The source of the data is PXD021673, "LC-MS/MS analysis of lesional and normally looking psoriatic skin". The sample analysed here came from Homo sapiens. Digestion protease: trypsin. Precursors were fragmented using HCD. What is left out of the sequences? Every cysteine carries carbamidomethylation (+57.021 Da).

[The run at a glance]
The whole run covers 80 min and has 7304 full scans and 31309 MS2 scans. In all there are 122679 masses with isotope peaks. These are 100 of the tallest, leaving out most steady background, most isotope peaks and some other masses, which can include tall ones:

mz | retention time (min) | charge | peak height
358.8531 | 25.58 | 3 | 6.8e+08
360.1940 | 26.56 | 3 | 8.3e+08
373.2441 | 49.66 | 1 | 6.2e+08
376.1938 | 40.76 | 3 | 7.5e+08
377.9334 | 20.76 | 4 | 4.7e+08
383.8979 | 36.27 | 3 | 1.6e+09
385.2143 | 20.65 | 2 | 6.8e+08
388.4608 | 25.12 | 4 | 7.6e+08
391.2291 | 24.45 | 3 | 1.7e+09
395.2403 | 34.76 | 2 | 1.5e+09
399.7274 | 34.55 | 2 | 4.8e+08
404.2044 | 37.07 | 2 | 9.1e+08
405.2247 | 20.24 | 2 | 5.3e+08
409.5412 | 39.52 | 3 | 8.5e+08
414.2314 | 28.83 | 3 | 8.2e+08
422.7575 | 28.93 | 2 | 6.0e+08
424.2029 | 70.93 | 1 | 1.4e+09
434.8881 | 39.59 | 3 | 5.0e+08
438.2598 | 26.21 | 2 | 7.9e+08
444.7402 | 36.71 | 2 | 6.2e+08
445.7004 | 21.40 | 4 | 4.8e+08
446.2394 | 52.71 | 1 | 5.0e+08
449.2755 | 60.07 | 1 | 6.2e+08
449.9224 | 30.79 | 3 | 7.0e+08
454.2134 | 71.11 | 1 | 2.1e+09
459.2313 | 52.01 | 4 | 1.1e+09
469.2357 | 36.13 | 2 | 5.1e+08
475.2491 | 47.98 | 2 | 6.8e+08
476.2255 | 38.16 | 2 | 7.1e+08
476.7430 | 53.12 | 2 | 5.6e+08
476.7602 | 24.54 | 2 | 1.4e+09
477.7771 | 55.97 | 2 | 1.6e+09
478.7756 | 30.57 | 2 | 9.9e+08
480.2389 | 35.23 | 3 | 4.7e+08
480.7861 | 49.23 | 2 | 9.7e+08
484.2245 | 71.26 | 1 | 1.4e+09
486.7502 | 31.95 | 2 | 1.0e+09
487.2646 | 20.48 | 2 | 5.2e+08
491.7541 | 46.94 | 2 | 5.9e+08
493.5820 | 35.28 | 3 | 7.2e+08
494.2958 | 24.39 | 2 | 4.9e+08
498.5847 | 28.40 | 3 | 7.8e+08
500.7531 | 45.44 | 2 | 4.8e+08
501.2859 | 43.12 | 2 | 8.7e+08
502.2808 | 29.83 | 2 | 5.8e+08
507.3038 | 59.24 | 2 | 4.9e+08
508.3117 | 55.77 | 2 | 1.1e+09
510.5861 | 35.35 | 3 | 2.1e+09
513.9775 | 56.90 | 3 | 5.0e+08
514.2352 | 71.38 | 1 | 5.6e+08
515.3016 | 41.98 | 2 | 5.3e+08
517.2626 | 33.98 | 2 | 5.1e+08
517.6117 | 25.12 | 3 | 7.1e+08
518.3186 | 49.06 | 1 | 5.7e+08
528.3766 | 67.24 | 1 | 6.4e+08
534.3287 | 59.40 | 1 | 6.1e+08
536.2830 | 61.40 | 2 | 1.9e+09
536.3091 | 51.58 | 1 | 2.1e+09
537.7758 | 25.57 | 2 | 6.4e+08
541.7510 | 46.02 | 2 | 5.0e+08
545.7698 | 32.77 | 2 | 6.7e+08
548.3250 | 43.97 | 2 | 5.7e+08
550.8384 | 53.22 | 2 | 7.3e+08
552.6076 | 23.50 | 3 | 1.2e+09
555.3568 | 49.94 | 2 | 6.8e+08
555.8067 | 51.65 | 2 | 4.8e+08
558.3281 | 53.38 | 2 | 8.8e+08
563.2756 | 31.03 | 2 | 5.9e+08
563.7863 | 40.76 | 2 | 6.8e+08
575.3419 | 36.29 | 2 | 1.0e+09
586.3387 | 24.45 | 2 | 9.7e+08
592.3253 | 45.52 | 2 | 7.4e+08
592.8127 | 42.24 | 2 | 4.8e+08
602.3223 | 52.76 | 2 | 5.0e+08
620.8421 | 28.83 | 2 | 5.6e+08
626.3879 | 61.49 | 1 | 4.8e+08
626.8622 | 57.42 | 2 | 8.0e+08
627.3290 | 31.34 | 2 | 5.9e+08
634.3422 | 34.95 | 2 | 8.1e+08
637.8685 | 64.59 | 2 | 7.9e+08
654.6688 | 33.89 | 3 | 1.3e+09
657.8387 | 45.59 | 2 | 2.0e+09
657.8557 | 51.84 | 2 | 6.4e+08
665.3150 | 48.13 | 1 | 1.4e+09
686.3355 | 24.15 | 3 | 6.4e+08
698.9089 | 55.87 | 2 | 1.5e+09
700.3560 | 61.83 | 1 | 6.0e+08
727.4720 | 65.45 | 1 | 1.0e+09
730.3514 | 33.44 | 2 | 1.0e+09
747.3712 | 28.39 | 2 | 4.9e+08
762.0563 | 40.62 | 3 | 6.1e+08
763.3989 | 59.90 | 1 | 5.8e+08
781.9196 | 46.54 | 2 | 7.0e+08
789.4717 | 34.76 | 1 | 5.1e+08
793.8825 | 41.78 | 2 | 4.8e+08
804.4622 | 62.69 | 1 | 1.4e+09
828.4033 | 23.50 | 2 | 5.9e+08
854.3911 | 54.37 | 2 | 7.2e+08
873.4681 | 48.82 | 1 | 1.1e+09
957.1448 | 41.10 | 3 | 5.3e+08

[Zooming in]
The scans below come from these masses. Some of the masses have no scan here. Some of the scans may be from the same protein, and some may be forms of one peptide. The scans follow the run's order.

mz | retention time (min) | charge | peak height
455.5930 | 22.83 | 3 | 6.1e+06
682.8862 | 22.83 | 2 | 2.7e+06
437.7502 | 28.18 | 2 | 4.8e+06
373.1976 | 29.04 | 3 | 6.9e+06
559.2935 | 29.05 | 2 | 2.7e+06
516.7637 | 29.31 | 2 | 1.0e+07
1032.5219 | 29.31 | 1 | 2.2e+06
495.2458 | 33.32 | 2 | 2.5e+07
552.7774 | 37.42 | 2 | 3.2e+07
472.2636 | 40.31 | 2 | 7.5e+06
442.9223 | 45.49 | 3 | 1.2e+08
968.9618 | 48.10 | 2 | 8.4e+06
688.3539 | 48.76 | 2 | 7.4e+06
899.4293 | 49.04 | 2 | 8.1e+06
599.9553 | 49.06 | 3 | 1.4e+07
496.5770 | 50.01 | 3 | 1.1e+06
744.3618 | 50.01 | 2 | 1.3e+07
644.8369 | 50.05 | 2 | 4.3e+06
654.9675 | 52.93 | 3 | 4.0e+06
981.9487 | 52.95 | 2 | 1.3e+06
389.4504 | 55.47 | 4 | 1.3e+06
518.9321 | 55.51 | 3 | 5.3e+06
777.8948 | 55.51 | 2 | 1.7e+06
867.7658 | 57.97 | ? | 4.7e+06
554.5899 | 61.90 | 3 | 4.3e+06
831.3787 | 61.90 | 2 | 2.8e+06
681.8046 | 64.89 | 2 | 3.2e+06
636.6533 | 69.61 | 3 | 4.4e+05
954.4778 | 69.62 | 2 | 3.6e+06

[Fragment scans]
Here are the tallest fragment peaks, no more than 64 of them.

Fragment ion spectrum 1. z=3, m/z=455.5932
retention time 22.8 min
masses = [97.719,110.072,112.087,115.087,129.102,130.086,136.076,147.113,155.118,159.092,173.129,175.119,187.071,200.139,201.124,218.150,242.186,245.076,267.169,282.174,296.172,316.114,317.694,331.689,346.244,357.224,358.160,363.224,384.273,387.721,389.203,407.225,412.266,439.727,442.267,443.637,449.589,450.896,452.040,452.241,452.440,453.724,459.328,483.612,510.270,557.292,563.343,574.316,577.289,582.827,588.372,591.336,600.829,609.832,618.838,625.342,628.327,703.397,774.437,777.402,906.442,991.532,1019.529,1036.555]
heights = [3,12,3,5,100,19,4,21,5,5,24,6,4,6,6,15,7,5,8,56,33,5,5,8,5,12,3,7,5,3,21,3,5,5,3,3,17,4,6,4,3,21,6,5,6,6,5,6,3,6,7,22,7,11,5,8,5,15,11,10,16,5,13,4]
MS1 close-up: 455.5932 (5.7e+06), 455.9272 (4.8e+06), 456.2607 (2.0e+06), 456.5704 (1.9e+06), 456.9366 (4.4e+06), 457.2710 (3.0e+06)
Fragment matches: y1 +K (147.113), y2 +A (218.150), y3 +K (346.244), y4 +L (459.328), y5 +E (588.372), y6 +D (703.397), y7 +A (774.437), y7^2+ (387.721), y10^2+ +RPH (582.827), b2 +SL (201.124), b3 +R (357.224), b5 +PH (591.336), b5^2+ (296.172), b6^2+ +A (331.689), b7 +D (777.402), b7^2+ (389.203), b8 +E (906.442), b8^2+ (453.724), b9 +L (1019.529), b9^2+ (510.270), b10^2+ +K (574.316), b11^2+ +A (609.832), y1-18 (129.102), y1-17 (130.086), y2-18 (200.139), b11-18^2+ (600.829), a2 (173.129), a5 (563.343), a9 (991.532), precursor-18^3+ (449.589), internal AD (187.071), internal LK (242.186), internal DE (245.076), internal ADE (316.114), internal DEL (358.160), internal ELKA (442.267), immonium H (110.072), immonium R-17 (112.087)
Peptide: SLRPHADELKAK
Match confidence: 0.99
Other contenders: none close

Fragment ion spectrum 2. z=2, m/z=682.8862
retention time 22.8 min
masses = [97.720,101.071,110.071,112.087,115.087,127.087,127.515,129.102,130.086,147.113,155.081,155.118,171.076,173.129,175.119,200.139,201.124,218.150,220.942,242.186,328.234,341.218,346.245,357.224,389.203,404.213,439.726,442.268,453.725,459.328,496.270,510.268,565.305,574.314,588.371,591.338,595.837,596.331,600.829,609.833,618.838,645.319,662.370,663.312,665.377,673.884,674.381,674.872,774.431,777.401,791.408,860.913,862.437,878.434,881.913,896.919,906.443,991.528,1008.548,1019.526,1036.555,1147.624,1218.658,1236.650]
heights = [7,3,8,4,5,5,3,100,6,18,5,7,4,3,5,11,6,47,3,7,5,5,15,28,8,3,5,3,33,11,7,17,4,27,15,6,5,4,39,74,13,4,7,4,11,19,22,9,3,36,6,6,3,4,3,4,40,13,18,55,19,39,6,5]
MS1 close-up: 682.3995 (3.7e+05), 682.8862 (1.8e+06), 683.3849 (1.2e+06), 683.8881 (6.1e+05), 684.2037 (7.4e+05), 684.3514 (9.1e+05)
Same neutral mass as scan 1, at another charge and at about the same time. Recurring here: scan 1's b10^2+, b11^2+, y1, y2, y3, y4, y5 and y7.
Fragment matches: y1 +K (147.113), y2 +A (218.150), y3 +K (346.245), y4 +L (459.328), y5 +E (588.371), y7 +AD (774.431), y9 +PH (1008.548), b2 +SL (201.124), b3 +R (357.224), b5 +PH (591.338), b6 +A (662.370), b7 +D (777.401), b7^2+ (389.203), b8 +E (906.443), b8^2+ (453.725), b9 +L (1019.526), b9^2+ (510.268), b10 +K (1147.624), b10^2+ (574.314), b11 +A (1218.658), b11^2+ (609.833), y1-18 (129.102), y1-17 (130.086), y2-18 (200.139), y3-18 (328.234), y9-17 (991.528), b10-18^2+ (565.305), b11-18^2+ (600.829), a2 (173.129), precursor-18^2+ (673.884), internal LK (242.186), internal ELKA (442.268), internal PHADEL (663.312), immonium H (110.071), immonium R-17 (112.087), precursor-18^2+ iso1 (674.381)
Peptide: SLRPHADELKAK
Match confidence: 0.99
Other contenders: none close

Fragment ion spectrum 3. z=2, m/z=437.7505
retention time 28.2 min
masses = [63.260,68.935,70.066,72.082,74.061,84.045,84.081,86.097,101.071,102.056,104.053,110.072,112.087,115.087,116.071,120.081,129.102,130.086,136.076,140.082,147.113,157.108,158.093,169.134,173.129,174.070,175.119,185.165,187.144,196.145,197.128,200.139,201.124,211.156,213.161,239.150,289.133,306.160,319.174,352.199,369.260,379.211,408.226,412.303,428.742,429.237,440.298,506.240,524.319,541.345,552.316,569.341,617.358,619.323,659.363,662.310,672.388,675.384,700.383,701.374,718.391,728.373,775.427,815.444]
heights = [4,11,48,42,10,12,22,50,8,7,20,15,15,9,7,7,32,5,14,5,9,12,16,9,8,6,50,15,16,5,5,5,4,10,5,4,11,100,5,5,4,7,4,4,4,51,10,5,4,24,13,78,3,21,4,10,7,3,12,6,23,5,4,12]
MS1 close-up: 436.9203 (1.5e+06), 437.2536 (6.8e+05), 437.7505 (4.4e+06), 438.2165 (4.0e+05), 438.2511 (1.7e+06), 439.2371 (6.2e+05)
Fragment matches: y1 +R (175.119), y2 +M (306.160), y4 +AE (506.240), y5 +L (619.323), y6 +V (718.391), b3 +RVL (369.260), b4 +A (440.298), b5 +E (569.341), b6 +M (700.383), y1-18 (157.108), y1-17 (158.093), y2-17 (289.133), b2-17 (239.150), b5-17 (552.316), a4 (412.303), a5 (541.345), a6 (672.388), precursor-18^2+ (428.742), precursor-17^2+ (429.237), internal VL-28 (185.165), internal VL (213.161), immonium V (72.082), immonium E-18 (84.045), immonium L/I (86.097), immonium E (102.056), immonium M (104.053), immonium R-17 (112.087)
Peptide: RVLAEMR
Match confidence: 0.99
Other contenders: none close

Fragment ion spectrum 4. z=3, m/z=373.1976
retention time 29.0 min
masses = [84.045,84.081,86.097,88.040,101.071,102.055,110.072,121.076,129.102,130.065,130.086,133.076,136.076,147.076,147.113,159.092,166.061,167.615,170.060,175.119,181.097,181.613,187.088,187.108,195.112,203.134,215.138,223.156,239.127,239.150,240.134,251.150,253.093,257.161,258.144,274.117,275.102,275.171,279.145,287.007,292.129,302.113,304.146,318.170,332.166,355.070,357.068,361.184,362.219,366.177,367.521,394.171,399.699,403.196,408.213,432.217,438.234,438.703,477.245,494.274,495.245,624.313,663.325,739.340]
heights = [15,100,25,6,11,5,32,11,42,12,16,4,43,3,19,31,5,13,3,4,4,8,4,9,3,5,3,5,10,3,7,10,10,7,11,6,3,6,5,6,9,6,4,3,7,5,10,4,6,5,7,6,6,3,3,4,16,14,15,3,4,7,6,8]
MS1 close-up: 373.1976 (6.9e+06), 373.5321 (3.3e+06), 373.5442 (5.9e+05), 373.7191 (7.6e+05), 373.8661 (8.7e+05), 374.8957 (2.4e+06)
Fragment matches: y1 +K (147.113), y2 +Q (275.171), y3 +Y (438.234), y4 +W (624.313), y5 +D (739.340), y6^2+ +H (438.703), y7^2+ +I (495.245), b4 (494.274), y1-18 (129.102), y1-17 (130.086), y2-18 (257.161), y2-17 (258.144), y4-17^2+ (304.146), b3-17 (362.219), b3-17^2+ (181.613), b4-17 (477.245), b4-17^2+ (239.127), b5-17 (663.325), b5-17^2+ (332.166), precursor-17^3+ (367.521), internal IH-28 (223.156), internal IH (251.150), internal HD (253.093), internal DW-28 (274.117), internal YQ (292.129), internal DW (302.113), internal IHD (366.177), immonium Q-17 (84.045), immonium K-17 (84.081), immonium L/I (86.097), immonium D (88.040), immonium Q (101.071), immonium H (110.072), immonium Y (136.076), immonium W (159.092)
Peptide: KIHDWYQK
Match confidence: 0.99
Other contenders: none close

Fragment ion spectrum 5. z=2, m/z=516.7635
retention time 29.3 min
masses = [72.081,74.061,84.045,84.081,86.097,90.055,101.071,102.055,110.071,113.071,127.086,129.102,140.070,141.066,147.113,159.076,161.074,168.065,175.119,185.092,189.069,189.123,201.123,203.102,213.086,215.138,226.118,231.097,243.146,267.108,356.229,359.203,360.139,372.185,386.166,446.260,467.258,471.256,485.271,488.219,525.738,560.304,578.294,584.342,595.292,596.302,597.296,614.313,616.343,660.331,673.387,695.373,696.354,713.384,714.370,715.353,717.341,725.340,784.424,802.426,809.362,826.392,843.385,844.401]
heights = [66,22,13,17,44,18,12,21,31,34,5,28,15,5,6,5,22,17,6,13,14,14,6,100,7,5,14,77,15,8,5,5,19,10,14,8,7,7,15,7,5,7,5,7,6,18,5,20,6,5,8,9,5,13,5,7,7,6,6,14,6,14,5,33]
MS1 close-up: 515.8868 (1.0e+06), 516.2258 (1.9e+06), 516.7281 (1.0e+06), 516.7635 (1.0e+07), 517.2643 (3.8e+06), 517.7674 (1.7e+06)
Fragment matches: y1 +A (90.055), y2 +V (189.123), y4 +KE (446.260), y5 +N (560.304), y6 +L (673.387), y7 +E (802.426), b2 +TE (231.097), b3 +E (360.139), b7 (844.401), y7-18 (784.424), b2-18 (213.086), b7-18 (826.392), a1 (74.061), a2 (203.102), internal NK (243.146), internal LNK (356.229), internal NKE (372.185), internal NKEV (471.256), internal ELNK (485.271), immonium V (72.081), immonium E-18 (84.045), immonium K-17 (84.081), immonium L/I (86.097), immonium E (102.055)
Peptide: TEELNKEVA
Match confidence: 0.99
Other contenders: none close

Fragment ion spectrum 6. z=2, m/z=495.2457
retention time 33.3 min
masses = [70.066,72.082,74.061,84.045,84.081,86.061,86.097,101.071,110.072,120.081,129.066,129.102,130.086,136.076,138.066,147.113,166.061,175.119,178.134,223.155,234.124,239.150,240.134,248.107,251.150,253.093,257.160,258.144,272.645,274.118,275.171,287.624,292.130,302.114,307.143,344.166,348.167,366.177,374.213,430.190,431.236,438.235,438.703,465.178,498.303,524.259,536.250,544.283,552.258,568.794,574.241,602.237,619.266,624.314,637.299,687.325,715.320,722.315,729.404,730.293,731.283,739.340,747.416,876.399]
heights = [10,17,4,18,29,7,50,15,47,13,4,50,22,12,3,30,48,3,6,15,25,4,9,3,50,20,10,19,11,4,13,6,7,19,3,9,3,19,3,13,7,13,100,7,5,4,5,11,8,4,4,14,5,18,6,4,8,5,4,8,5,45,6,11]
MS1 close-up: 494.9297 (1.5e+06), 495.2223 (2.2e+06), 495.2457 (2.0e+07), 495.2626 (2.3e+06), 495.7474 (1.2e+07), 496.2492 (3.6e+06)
Against scan 4, the neutral mass is about 128.09 Da lighter. Recurring here: scan 4's y1, y2, y3, y4, y5 and y6^2+. Moved by the same mass: that scan's b4 to 366.177 (b3 here).
Fragment matches: y1 +K (147.113), y2 +Q (275.171), y3 +Y (438.235), y4 +W (624.314), y5 +D (739.340), y6 +H (876.399), y6^2+ (438.703), b2 +IH (251.150), b3 +D (366.177), b4 +W (552.258), b5 +Y (715.320), y1-18 (129.102), y1-17 (130.086), y2-18 (257.160), y2-17 (258.144), y5-17 (722.315), y6-17^2+ (430.190), b3-18 (348.167), a2 (223.155), a4 (524.259), a5 (687.325), internal HD (253.093), internal DW-28 (274.118), internal YQ (292.130), internal DW (302.114), internal DWY (465.178), internal HDWY (602.237), immonium Q-17 (84.045), immonium K-17 (84.081), immonium L/I (86.097), immonium Q (101.071), immonium H (110.072), immonium Y (136.076)
Peptide: IHDWYQK
Match confidence: 0.99
Other contenders: none close

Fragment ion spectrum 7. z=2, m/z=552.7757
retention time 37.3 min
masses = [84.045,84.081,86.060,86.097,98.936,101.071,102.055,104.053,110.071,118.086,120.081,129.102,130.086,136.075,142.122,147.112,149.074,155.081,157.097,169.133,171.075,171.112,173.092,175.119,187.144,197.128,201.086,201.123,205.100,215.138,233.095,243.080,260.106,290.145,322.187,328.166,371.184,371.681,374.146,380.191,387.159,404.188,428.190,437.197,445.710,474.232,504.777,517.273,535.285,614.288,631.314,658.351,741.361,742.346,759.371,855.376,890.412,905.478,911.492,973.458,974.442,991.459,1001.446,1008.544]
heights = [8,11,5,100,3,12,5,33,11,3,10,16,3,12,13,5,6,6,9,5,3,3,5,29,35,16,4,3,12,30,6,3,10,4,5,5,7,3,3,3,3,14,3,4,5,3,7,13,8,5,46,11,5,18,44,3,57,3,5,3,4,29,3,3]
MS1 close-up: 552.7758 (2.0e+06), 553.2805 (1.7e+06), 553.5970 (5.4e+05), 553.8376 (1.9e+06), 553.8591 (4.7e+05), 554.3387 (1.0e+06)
Fragment matches: y1 +R (175.119), y2 +D (290.145), y3 +N (404.188), y4 +L (517.273), y5 +N (631.314), y6 +Q (759.371), y6^2+ (380.191), y7 +M (890.412), y7^2+ (445.710), y8 +T (991.459), b2 +IT (215.138), b4 +MQ (474.232), y3-17 (387.159), y5-17 (614.288), y6-18 (741.361), y6-17 (742.346), y6-18^2+ (371.184), y7-17^2+ (437.197), y8-17 (974.442), b2-18 (197.128), b3-18 (328.166), a2 (187.144), internal TM-28 (205.100), internal TM (233.095), internal MQ (260.106), internal MQN (374.146), immonium Q-17 (84.045), immonium L/I (86.097), immonium Q (101.071), immonium M (104.053)
Peptide: ITMQNLNDR
Match confidence: 0.50
Other contenders: LTMQNLNDR, 0.50
Mass alone cannot separate the I and L versions.

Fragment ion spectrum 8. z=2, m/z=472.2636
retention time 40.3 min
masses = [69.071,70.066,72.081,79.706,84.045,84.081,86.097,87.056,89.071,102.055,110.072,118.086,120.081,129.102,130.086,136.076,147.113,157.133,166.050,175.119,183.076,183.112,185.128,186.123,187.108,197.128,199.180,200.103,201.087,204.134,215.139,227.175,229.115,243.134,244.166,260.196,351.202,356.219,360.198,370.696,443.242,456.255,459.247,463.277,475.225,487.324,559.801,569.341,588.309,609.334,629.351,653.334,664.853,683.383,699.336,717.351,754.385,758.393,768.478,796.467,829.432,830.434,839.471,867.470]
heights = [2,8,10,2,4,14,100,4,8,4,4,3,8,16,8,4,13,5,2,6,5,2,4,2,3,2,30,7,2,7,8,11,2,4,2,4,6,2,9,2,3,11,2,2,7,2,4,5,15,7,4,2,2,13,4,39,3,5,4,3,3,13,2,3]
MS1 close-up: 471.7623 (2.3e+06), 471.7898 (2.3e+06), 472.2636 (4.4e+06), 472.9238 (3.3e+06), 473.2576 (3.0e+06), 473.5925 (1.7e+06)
Fragment matches: y1 +R (175.119), y3 +NA (360.198), y4 +D (475.225), y5 +I (588.309), y6 +E (717.351), y7 +L (830.434), b2 +IL (227.175), b3 +E (356.219), y6-18 (699.336), a2 (199.180), internal LE-28 (215.139), internal LE (243.134), immonium E-18 (84.045), immonium L/I (86.097), immonium N (87.056), immonium E (102.055)
Peptide: ILEIDNAR
Match confidence: 0.99
Other contenders: none close

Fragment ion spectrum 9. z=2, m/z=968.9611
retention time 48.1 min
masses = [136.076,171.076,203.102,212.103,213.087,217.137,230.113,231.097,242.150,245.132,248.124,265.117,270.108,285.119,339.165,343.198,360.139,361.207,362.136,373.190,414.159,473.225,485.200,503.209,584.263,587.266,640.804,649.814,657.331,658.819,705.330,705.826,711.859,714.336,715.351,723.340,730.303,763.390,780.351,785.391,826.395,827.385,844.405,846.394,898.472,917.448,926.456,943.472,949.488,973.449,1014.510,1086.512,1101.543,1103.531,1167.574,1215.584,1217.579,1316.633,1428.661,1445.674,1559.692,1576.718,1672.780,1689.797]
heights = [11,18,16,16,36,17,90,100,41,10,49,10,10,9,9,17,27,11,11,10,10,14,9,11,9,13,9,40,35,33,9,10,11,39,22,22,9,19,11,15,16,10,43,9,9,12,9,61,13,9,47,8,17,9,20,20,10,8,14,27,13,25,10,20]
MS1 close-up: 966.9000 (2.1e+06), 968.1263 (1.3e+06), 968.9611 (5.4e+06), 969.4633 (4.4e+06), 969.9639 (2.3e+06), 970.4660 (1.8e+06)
Relative to scan 5, the neutral mass is about 904.40 Da heavier. Shared peaks include scan 5's b2, b3 and b7.
Fragment matches: y2 +QT (248.124), y3 +I (361.207), b2 +TE (231.097), b3 +E (360.139), b4 +L (473.225), b5 +N (587.266), b7 +KE (844.405), b8 +V (943.472), b9 +A (1014.510), b10 +S (1101.543), b11 +N (1215.584), b12 +T (1316.633), b12^2+ (658.819), b13 +E (1445.674), b13^2+ (723.340), b14 +M (1576.718), b15 +I (1689.797), y2-18 (230.113), y3-18 (343.198), b2-18 (213.087), b7-18 (826.395), b7-17 (827.385), b12-18^2+ (649.814), b13-18^2+ (714.336), b14-17 (1559.692), b14-17^2+ (780.351), b15-17 (1672.780), a2 (203.102), internal MI-28 (217.137), internal IQ (242.150), internal MI (245.132), internal TEM (362.136), internal MIQ (373.190)
Peptide: TEELNKEVASNTEMIQT
Match confidence: 0.99
Other contenders: none close

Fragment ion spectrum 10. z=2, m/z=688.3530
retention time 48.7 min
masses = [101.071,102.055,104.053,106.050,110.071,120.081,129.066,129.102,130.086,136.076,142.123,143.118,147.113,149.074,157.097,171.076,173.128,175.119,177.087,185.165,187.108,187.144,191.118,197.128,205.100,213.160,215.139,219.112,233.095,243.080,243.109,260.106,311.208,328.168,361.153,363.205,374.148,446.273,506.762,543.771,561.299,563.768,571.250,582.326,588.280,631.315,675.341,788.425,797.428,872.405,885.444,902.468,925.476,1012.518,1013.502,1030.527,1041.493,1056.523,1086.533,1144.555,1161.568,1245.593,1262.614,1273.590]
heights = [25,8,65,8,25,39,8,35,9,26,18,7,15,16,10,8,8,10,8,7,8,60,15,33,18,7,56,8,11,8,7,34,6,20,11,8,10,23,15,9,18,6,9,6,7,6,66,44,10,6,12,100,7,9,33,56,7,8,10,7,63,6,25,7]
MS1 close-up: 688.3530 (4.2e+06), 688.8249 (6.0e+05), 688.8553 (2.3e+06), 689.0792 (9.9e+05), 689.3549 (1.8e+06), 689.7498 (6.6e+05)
Fragment matches: y1 +S (106.050), y2 +A (177.087), y4 +RL (446.273), y5 +D (561.299), y6 +N (675.341), y7 +L (788.425), y8 +N (902.468), y9 +Q (1030.527), y10 +M (1161.568), y11 +T (1262.614), b2 +IT (215.139), b5 +MQN (588.280), b9 (1086.533), b9^2+ (543.771), y8-17 (885.444), y9-18 (1012.518), y9-17 (1013.502), y9-18^2+ (506.762), y11-17 (1245.593), b2-18 (197.128), b3-18 (328.168), b5-17 (571.250), a2 (187.144), internal TM-28 (205.100), internal TM (233.095), internal QN (243.109), internal MQ (260.106), internal TMQ (361.153), internal MQN (374.148), immonium Q (101.071), immonium M (104.053)
Peptide: ITMQNLNDRLAS
Match confidence: 0.50
Other contenders: LTMQNLNDRLAS, 0.50
Mass alone cannot separate the I and L versions.

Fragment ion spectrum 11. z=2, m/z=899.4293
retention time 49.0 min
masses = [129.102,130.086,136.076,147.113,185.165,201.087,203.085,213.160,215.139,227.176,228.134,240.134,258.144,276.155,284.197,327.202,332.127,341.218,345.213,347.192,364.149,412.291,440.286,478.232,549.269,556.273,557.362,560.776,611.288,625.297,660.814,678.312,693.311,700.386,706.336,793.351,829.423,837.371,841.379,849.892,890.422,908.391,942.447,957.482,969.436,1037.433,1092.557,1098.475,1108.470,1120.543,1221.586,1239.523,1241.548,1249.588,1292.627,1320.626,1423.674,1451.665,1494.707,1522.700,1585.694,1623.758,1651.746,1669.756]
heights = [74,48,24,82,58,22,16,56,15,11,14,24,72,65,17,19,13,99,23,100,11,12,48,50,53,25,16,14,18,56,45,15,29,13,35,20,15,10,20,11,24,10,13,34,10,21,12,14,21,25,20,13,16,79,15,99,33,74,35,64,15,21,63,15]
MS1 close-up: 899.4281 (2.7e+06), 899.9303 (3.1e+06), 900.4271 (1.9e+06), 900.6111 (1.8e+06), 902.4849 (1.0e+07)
Fragment matches: y1 +K (147.113), y2 +E (276.155), y3 +A (347.192), y4 +M (478.232), y5 +A (549.269), y6 +E (678.312), y7 +Y (841.379), y8 +Q (969.436), y9 +E (1098.475), y11^2+ +MR (693.311), y13 +AE (1585.694), y13^2+ (793.351), y14^2+ +L (849.892), b2 +VL (213.160), b3 +A (284.197), b6 +EMR (700.386), b7 +E (829.423), b8 +Q (957.482), b9 +Y (1120.543), b9^2+ (560.776), b10 +E (1249.588), b10^2+ (625.297), b11 +A (1320.626), b11^2+ (660.814), b12 +M (1451.665), b13 +A (1522.700), b14 +E (1651.746), y1-18 (129.102), y1-17 (130.086), y2-18 (258.144), a2 (185.165), a10 (1221.586), a11 (1292.627), a12 (1423.674), a13 (1494.707), a14 (1623.758), precursor-18^2+ (890.422), internal AE (201.087), internal AM (203.085), internal AEM (332.127), internal YEA (364.149), immonium Y (136.076)
Peptide: VLAEMREQYEAMAEK
Match confidence: 0.99
Other contenders: none close

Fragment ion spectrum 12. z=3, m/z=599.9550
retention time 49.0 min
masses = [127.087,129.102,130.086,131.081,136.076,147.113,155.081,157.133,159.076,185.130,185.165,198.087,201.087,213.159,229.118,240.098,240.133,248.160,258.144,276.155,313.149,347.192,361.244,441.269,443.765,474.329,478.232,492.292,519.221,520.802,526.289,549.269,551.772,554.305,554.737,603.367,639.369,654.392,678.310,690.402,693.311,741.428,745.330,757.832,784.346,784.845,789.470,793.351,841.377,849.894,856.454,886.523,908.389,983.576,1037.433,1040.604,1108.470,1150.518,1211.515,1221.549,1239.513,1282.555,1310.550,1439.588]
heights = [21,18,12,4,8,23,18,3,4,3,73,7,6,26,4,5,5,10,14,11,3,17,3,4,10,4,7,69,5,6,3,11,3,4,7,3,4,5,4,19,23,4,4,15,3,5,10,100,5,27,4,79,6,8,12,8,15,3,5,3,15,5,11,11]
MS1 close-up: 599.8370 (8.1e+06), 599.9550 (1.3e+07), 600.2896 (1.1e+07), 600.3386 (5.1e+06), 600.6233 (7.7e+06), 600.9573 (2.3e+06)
The same neutral mass as scan 11, in a different charge state and at about the same time. Shared peaks include scan 11's y3, y4, y5, y6, y7, y11^2+, y13^2+ and y14^2+.
Fragment matches: y1 +K (147.113), y2 +E (276.155), y3 +A (347.192), y4 +M (478.232), y5 +A (549.269), y6 +E (678.310), y7 +Y (841.377), y11^2+ (693.311), y12^2+ +E (757.832), y13^2+ +A (793.351), y14^2+ +L (849.894), b2 +VL (213.159), y1-18 (129.102), y1-17 (130.086), y2-18 (258.144), y13-18^2+ (784.346), y13-17^2+ (784.845), b9-18^2+ (551.772), a2 (185.165), internal AE (201.087), immonium Y (136.076)
Peptide: VLAEMREQYEAMAEK
Match confidence: 0.99
Other contenders: none close

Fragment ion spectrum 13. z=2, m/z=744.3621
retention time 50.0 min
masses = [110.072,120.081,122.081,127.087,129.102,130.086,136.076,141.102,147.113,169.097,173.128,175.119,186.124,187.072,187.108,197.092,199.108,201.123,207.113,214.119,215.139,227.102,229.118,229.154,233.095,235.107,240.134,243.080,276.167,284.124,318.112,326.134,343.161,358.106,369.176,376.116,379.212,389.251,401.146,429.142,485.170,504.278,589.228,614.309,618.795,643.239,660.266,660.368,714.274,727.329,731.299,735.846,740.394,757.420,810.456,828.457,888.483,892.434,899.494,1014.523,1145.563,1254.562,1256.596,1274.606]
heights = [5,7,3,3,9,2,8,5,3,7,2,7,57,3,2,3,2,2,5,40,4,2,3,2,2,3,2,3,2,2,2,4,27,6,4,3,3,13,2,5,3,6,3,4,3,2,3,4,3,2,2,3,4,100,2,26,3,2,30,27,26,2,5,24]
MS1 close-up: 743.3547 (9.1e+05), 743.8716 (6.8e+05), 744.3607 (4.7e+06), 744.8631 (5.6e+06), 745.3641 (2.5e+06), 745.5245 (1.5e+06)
Fragment matches: y1 +R (175.119), y2 +T (276.167), y3 +L (389.251), y4 +D (504.278), y6 +GV (660.368), y7 +P (757.420), y7^2+ (379.212), y8 +A (828.457), y9 +A (899.494), y10 +D (1014.523), y11 +M (1145.563), y12 +E (1274.606), b2 +NV (214.119), b3 +E (343.161), b5 +MD (589.228), b6 +A (660.266), b7 +A (731.299), y7-17 (740.394), y12-18 (1256.596), b2-17 (197.092), b3-17 (326.134), b6-17 (643.239), b7-17 (714.274), a2 (186.124), precursor-17^2+ (735.846), internal AP-28 (141.102), internal AP (169.097), internal DA (187.072), internal VE-28 (201.123), internal LT (215.139), internal VE (229.118), internal AAP (240.134), internal MDA (318.112), internal EMD-18 (358.106), internal PGVD (369.176), internal EMD (376.116)
Peptide: NVEMDAAPGVDLTR
Match confidence: 0.99
Other contenders: none close

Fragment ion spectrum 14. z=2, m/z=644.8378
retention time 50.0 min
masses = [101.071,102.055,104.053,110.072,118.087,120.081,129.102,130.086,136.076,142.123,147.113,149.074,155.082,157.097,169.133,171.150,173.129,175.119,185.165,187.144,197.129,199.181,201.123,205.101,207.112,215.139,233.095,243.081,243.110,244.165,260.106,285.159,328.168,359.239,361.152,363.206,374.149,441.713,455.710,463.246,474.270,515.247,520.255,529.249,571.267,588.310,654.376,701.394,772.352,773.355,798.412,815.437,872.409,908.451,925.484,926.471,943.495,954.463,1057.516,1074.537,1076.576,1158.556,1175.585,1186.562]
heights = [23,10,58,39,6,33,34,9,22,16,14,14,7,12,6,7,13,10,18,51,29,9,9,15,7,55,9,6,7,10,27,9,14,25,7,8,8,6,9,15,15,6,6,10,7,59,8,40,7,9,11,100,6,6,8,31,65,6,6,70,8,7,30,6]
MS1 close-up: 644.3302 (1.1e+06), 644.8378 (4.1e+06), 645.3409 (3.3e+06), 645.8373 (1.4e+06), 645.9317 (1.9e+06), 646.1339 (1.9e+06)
Fragment matches: y3 +RLA (359.239), y4 +D (474.270), y5 +N (588.310), y6 +L (701.394), y7 +N (815.437), y8 +Q (943.495), y9 +M (1074.537), y10 +T (1175.585), b2 +IT (215.139), y7-17 (798.412), y8-18 (925.484), y8-17 (926.471), y8-18^2+ (463.246), y9-17 (1057.516), y10-17 (1158.556), b2-18 (197.129), b3-18 (328.168), a2 (187.144), internal TM-28 (205.101), internal TM (233.095), internal QN (243.110), internal MQ (260.106), internal TMQ (361.152), internal MQN (374.149), immonium Q (101.071), immonium M (104.053)
Peptide: ITMQNLNDRLA
Match confidence: 0.50
Other contenders: LTMQNLNDRLA, 0.50
Mass alone cannot separate the I and L versions.

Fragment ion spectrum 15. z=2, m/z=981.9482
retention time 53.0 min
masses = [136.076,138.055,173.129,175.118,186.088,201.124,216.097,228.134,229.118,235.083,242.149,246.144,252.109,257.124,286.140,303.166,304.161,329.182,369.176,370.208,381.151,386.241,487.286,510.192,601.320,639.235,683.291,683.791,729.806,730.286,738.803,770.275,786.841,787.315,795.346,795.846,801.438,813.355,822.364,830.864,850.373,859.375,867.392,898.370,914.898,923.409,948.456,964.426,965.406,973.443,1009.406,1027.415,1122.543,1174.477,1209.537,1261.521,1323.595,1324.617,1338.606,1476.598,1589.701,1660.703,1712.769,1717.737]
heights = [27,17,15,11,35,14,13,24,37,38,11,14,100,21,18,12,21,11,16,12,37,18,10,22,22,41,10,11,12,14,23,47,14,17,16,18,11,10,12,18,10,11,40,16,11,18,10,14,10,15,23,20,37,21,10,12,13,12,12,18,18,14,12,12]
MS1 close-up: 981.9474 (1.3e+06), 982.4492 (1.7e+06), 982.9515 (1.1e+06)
Fragment matches: y2 +QV (246.144), y3 +G (303.166), y5 +LA (487.286), b2 +NH (252.109), b3 +E (381.151), b4 +E (510.192), b5 +E (639.235), b6 +M (770.275), b7 +K (898.370), b8 +E (1027.415), b9 +F (1174.477), b10 +S (1261.521), b12 +SQ (1476.598), b12^2+ (738.803), b13^2+ +L (795.346), b14^2+ +A (830.864), b15 +G (1717.737), b15^2+ (859.375), b16^2+ +Q (923.409), y2-18 (228.134), y2-17 (229.118), y3-17 (286.140), b2-17 (235.083), b8-18 (1009.406), b12-18^2+ (729.806), b12-17^2+ (730.286), b15-18^2+ (850.373), b16-17^2+ (914.898), internal GQ (186.088), internal SQ (216.097), internal QL (242.149), internal AGQ (257.124), internal SQL (329.182), internal QLAG (370.208), b13^2+ iso1 (795.846)
Peptide: NHEEEMKEFSSQLAGQV
Match confidence: 0.99
Other contenders: none close

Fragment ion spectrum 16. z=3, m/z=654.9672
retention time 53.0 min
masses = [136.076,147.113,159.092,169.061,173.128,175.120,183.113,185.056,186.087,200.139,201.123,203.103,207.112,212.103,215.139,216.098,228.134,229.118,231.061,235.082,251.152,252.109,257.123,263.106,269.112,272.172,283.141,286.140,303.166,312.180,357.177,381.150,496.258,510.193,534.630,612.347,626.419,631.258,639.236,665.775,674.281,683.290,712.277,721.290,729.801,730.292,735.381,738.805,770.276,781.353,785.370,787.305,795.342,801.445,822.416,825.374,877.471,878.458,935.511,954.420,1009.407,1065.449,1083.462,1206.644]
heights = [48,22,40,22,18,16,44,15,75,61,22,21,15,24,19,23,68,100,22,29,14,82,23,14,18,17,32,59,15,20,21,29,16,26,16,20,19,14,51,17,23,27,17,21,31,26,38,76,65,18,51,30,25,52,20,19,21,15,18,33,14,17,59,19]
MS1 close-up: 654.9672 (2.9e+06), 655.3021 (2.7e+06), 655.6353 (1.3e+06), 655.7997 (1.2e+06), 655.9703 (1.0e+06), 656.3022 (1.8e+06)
The same neutral mass as scan 15, in a different charge state and at about the same time. The peaks in common include that scan's b2, b3, b4, b5, b6, b12^2+, b13^2+ and y3.
Fragment matches: y3 +GQV (303.166), b2 +NH (252.109), b3 +E (381.150), b4 +E (510.193), b5 +E (639.236), b6 +M (770.276), b10^2+ (631.258), b12^2+ +SQ (738.805), b13^2+ +L (795.342), y2-18 (228.134), y2-17 (229.118), y3-17 (286.140), y4-17 (357.177), b2-17 (235.082), b8-18 (1009.407), b11-18^2+ (665.775), b12-18^2+ (729.801), b12-17^2+ (730.292), internal AGQ (257.123)
Peptide: NHEEEMKEFSSQLAGQV
Match confidence: 0.99
Other contenders: none close

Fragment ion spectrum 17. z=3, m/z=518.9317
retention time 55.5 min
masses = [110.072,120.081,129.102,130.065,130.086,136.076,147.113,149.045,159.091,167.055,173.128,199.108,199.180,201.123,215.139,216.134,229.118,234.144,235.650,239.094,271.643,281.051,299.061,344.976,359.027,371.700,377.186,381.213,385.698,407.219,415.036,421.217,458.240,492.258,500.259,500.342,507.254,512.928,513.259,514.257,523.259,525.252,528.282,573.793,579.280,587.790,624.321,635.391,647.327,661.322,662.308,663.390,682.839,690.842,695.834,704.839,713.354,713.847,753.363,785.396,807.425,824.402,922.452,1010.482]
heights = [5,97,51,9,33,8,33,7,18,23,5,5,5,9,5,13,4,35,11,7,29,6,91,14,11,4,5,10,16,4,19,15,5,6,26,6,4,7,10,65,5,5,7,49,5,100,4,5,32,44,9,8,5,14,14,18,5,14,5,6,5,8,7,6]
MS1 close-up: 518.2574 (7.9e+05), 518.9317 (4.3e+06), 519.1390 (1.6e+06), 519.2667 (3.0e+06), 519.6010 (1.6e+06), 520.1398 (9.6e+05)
Fragment matches: y1 +K (147.113), y2 +S (234.144), y3 +F (381.213), y4 +F (528.282), y6 +AW (785.396), y8^2+ +VE (507.254), b4^2+ (271.643), b6^2+ +VE (385.698), b7^2+ +A (421.217), b8^2+ +W (514.257), b9^2+ +F (587.790), b10^2+ +F (661.322), b11^2+ +S (704.839), y1-18 (129.102), y1-17 (130.086), y2-18 (216.134), b4-17 (525.252), b5-17 (624.321), b6-17 (753.363), b6-17^2+ (377.186), b7-17 (824.402), b8-17 (1010.482), b9-17^2+ (579.280), b11-18^2+ (695.834), precursor-18^3+ (512.928), precursor-17^3+ (513.259), internal VE-28 (201.123), internal VE (229.118), immonium F (120.081), immonium W (159.091)
Peptide: NRRDVEAWFFSK
Match confidence: 0.99
Other contenders: none close

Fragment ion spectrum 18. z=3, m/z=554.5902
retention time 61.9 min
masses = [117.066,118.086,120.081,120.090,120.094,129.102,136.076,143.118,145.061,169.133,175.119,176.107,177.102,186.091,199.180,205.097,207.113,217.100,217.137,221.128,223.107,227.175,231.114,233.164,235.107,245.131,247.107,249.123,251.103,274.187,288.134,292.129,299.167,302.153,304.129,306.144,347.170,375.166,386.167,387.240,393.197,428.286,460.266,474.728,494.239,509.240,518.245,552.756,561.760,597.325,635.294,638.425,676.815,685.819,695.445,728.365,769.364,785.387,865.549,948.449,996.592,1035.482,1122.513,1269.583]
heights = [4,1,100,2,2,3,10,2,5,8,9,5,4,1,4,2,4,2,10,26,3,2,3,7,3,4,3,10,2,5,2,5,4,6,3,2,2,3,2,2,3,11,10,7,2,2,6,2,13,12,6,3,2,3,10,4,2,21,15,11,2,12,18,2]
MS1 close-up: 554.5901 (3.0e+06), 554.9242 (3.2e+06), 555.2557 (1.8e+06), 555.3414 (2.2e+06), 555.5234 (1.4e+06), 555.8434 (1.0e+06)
Fragment matches: y1 +R (175.119), y2 +V (274.187), y3 +W (460.266), y4 +H (597.325), y4^2+ (299.167), y5 +M (728.365), y6 +G (785.387), y6^2+ (393.197), y7 +Y (948.449), y7^2+ (474.728), y8 +S (1035.482), y8^2+ (518.245), y9 +S (1122.513), y9^2+ (561.760), y10 +F (1269.583), y10^2+ (635.294), y11^2+ +T (685.819), b2 +SG (145.061), b3 +F (292.129), y8-18^2+ (509.240), y9-18^2+ (552.756), y11-18^2+ (676.815), b4-18 (375.166), a2 (117.066), internal GF-28 (177.102), internal GF (205.097), internal FS-28 (207.113), internal FT-28 (221.128), internal SY-28 (223.107), internal FT-18 (231.114), internal FS (235.107), internal FT (249.123), internal SY (251.103), internal GFT-18 (288.134), internal GFT (306.144), immonium F (120.081), immonium Y (136.076)
Peptide: SGFTFSSYGMHWVR
Match confidence: 0.99
Other contenders: none close

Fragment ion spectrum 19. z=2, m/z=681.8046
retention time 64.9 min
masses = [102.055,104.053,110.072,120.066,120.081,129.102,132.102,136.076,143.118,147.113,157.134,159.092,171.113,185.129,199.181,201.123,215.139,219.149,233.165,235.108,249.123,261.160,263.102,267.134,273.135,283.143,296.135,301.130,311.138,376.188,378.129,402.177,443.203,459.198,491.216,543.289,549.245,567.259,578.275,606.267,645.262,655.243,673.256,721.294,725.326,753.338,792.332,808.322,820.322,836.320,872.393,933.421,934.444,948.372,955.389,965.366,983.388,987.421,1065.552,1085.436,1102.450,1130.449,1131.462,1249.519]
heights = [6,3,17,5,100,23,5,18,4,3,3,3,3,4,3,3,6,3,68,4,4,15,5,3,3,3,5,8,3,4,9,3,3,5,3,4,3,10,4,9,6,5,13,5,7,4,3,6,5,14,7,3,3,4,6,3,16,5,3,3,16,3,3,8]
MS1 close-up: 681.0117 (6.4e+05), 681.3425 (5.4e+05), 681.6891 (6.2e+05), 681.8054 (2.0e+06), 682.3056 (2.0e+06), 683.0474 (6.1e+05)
Fragment matches: y1 +T (120.066), y2 +F (267.134), y4 +HY (567.259), y6 +GT (725.326), y7 +F (872.393), y8 +D (987.421), y9 +D (1102.450), y10 +F (1249.519), b2 +IF (261.160), b3 +D (376.188), b4 +D (491.216), b8 (933.421), y1-18 (102.055), y2-18 (249.123), y4-18 (549.245), a2 (233.165), internal FD-28 (235.108), internal FD (263.102), internal HY-28 (273.135), internal YF-28 (283.143), internal GTH (296.135), internal HY (301.130), internal YF (311.138), internal FDD (378.129), internal THY (402.177), internal FGTH (443.203), internal GTHY (459.198), immonium H (110.072), immonium F (120.081), immonium Y (136.076)
Peptide: IFDDFGTHYFT
Match confidence: 0.99
Other contenders: none close

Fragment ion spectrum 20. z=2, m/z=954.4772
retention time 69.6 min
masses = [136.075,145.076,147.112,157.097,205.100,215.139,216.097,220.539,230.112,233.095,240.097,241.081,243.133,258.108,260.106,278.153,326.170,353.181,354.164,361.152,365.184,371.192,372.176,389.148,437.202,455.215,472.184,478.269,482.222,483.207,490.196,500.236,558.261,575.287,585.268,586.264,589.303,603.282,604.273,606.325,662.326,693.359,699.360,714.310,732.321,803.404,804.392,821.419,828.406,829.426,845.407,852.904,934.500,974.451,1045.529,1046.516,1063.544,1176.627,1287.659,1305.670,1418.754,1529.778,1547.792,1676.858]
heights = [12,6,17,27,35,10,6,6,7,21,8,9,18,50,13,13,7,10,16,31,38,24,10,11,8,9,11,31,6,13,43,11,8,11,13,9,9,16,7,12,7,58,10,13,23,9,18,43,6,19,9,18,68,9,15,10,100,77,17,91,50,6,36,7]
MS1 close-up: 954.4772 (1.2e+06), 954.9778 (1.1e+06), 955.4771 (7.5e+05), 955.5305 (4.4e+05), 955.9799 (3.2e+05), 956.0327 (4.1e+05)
Fragment matches: y1 +K (147.112), y2 +M (278.153), y3 +S (365.184), y4 +L (478.269), y5 +Q (606.325), y6 +S (693.359), y7 +Q (821.419), y8 +L (934.500), y9 +E (1063.544), y10 +I (1176.627), y11 +E (1305.670), y12 +L (1418.754), y13 +E (1547.792), b2 +TM (233.095), b3 +Q (361.152), b4 +E (490.196), b5 +L (603.282), b6 +E (732.321), b7 +I (845.407), b8 +E (974.451), y5-17 (589.303), y7-18 (803.404), y7-17 (804.392), y9-18 (1045.529), y9-17 (1046.516), y11-18 (1287.659), y13-18 (1529.778), y14-18^2+ (829.426), b4-18 (472.184), b5-18 (585.268), b6-18 (714.310), a2 (205.100), a5 (575.287), internal EL-28 (215.139), internal QS (216.097), internal QE-28 (230.112), internal QE-18 (240.097), internal EL (243.133), internal QE (258.108), internal MQ (260.106), internal QEL-18 (353.181), internal ELE-18 (354.164), internal QEL (371.192), internal ELE (372.176), internal MQE (389.148), internal QELE (500.236)
Peptide: TMQELEIELQSQLSMK
Match confidence: 0.99
Other contenders: none close

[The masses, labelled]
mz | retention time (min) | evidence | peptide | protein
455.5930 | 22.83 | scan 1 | SLRPHADELKAK | APOA4
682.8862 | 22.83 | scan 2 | SLRPHADELKAK | APOA4
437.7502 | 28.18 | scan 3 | RVLAEMR | KRT15 (or a close relative)
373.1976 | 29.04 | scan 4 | KIHDWYQK | KRT15 (or a close relative)
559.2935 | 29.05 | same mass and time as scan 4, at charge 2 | KIHDWYQK | KRT15 (or a close relative)
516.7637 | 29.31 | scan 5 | TEELNKEVA | KRT15 (or a close relative)
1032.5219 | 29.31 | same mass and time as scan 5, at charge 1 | TEELNKEVA | KRT15 (or a close relative)
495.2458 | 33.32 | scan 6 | IHDWYQK | KRT15 (or a close relative)
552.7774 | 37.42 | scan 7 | ITMQNLNDR (I or L uncertain) | KRT15 (or a close relative)
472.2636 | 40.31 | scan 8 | ILEIDNAR | KRT15 (or a close relative)
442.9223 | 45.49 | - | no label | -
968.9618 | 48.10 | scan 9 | TEELNKEVASNTEMIQT | KRT15 (or a close relative)
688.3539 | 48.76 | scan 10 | ITMQNLNDRLAS (I or L uncertain) | KRT15 (or a close relative)
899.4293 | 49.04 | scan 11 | VLAEMREQYEAMAEK | KRT15 (or a close relative)
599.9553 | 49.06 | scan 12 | VLAEMREQYEAMAEK | KRT15 (or a close relative)
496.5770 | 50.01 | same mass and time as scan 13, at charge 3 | NVEMDAAPGVDLTR | KRT15 (or a close relative)
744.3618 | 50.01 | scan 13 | NVEMDAAPGVDLTR | KRT15 (or a close relative)
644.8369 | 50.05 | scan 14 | ITMQNLNDRLA (I or L uncertain) | KRT15 (or a close relative)
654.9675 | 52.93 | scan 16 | NHEEEMKEFSSQLAGQV | KRT15 (or a close relative)
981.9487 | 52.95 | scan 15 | NHEEEMKEFSSQLAGQV | KRT15 (or a close relative)
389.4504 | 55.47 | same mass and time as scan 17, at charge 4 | NRRDVEAWFFSK | KRT15 (or a close relative)
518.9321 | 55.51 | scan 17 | NRRDVEAWFFSK | KRT15 (or a close relative)
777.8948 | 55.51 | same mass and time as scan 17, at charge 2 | NRRDVEAWFFSK | KRT15 (or a close relative)
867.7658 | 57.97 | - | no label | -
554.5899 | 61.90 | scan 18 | SGFTFSSYGMHWVR | IGHV3-30-5 (or a close relative)
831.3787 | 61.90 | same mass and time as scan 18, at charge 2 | SGFTFSSYGMHWVR | IGHV3-30-5 (or a close relative)
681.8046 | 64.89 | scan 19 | IFDDFGTHYFT | C6
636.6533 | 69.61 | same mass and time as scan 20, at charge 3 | TMQELEIELQSQLSMK | KRT15 (or a close relative)
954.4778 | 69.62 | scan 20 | TMQELEIELQSQLSMK | KRT15 (or a close relative)

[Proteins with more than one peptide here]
- Scans 3, 4, 5, 6, 7, 8, 9, 10, 11, 12, 13, 14, 15, 16, 17 and 20: 14 peptides of Keratin, type I cytoskeletal 15 (KRT15, P19012). These scans cover residues 107-118, 136-143, 178-185, 243-317 and 328-343 of its 456 residues. 6 of the peptides could also come from a close relative.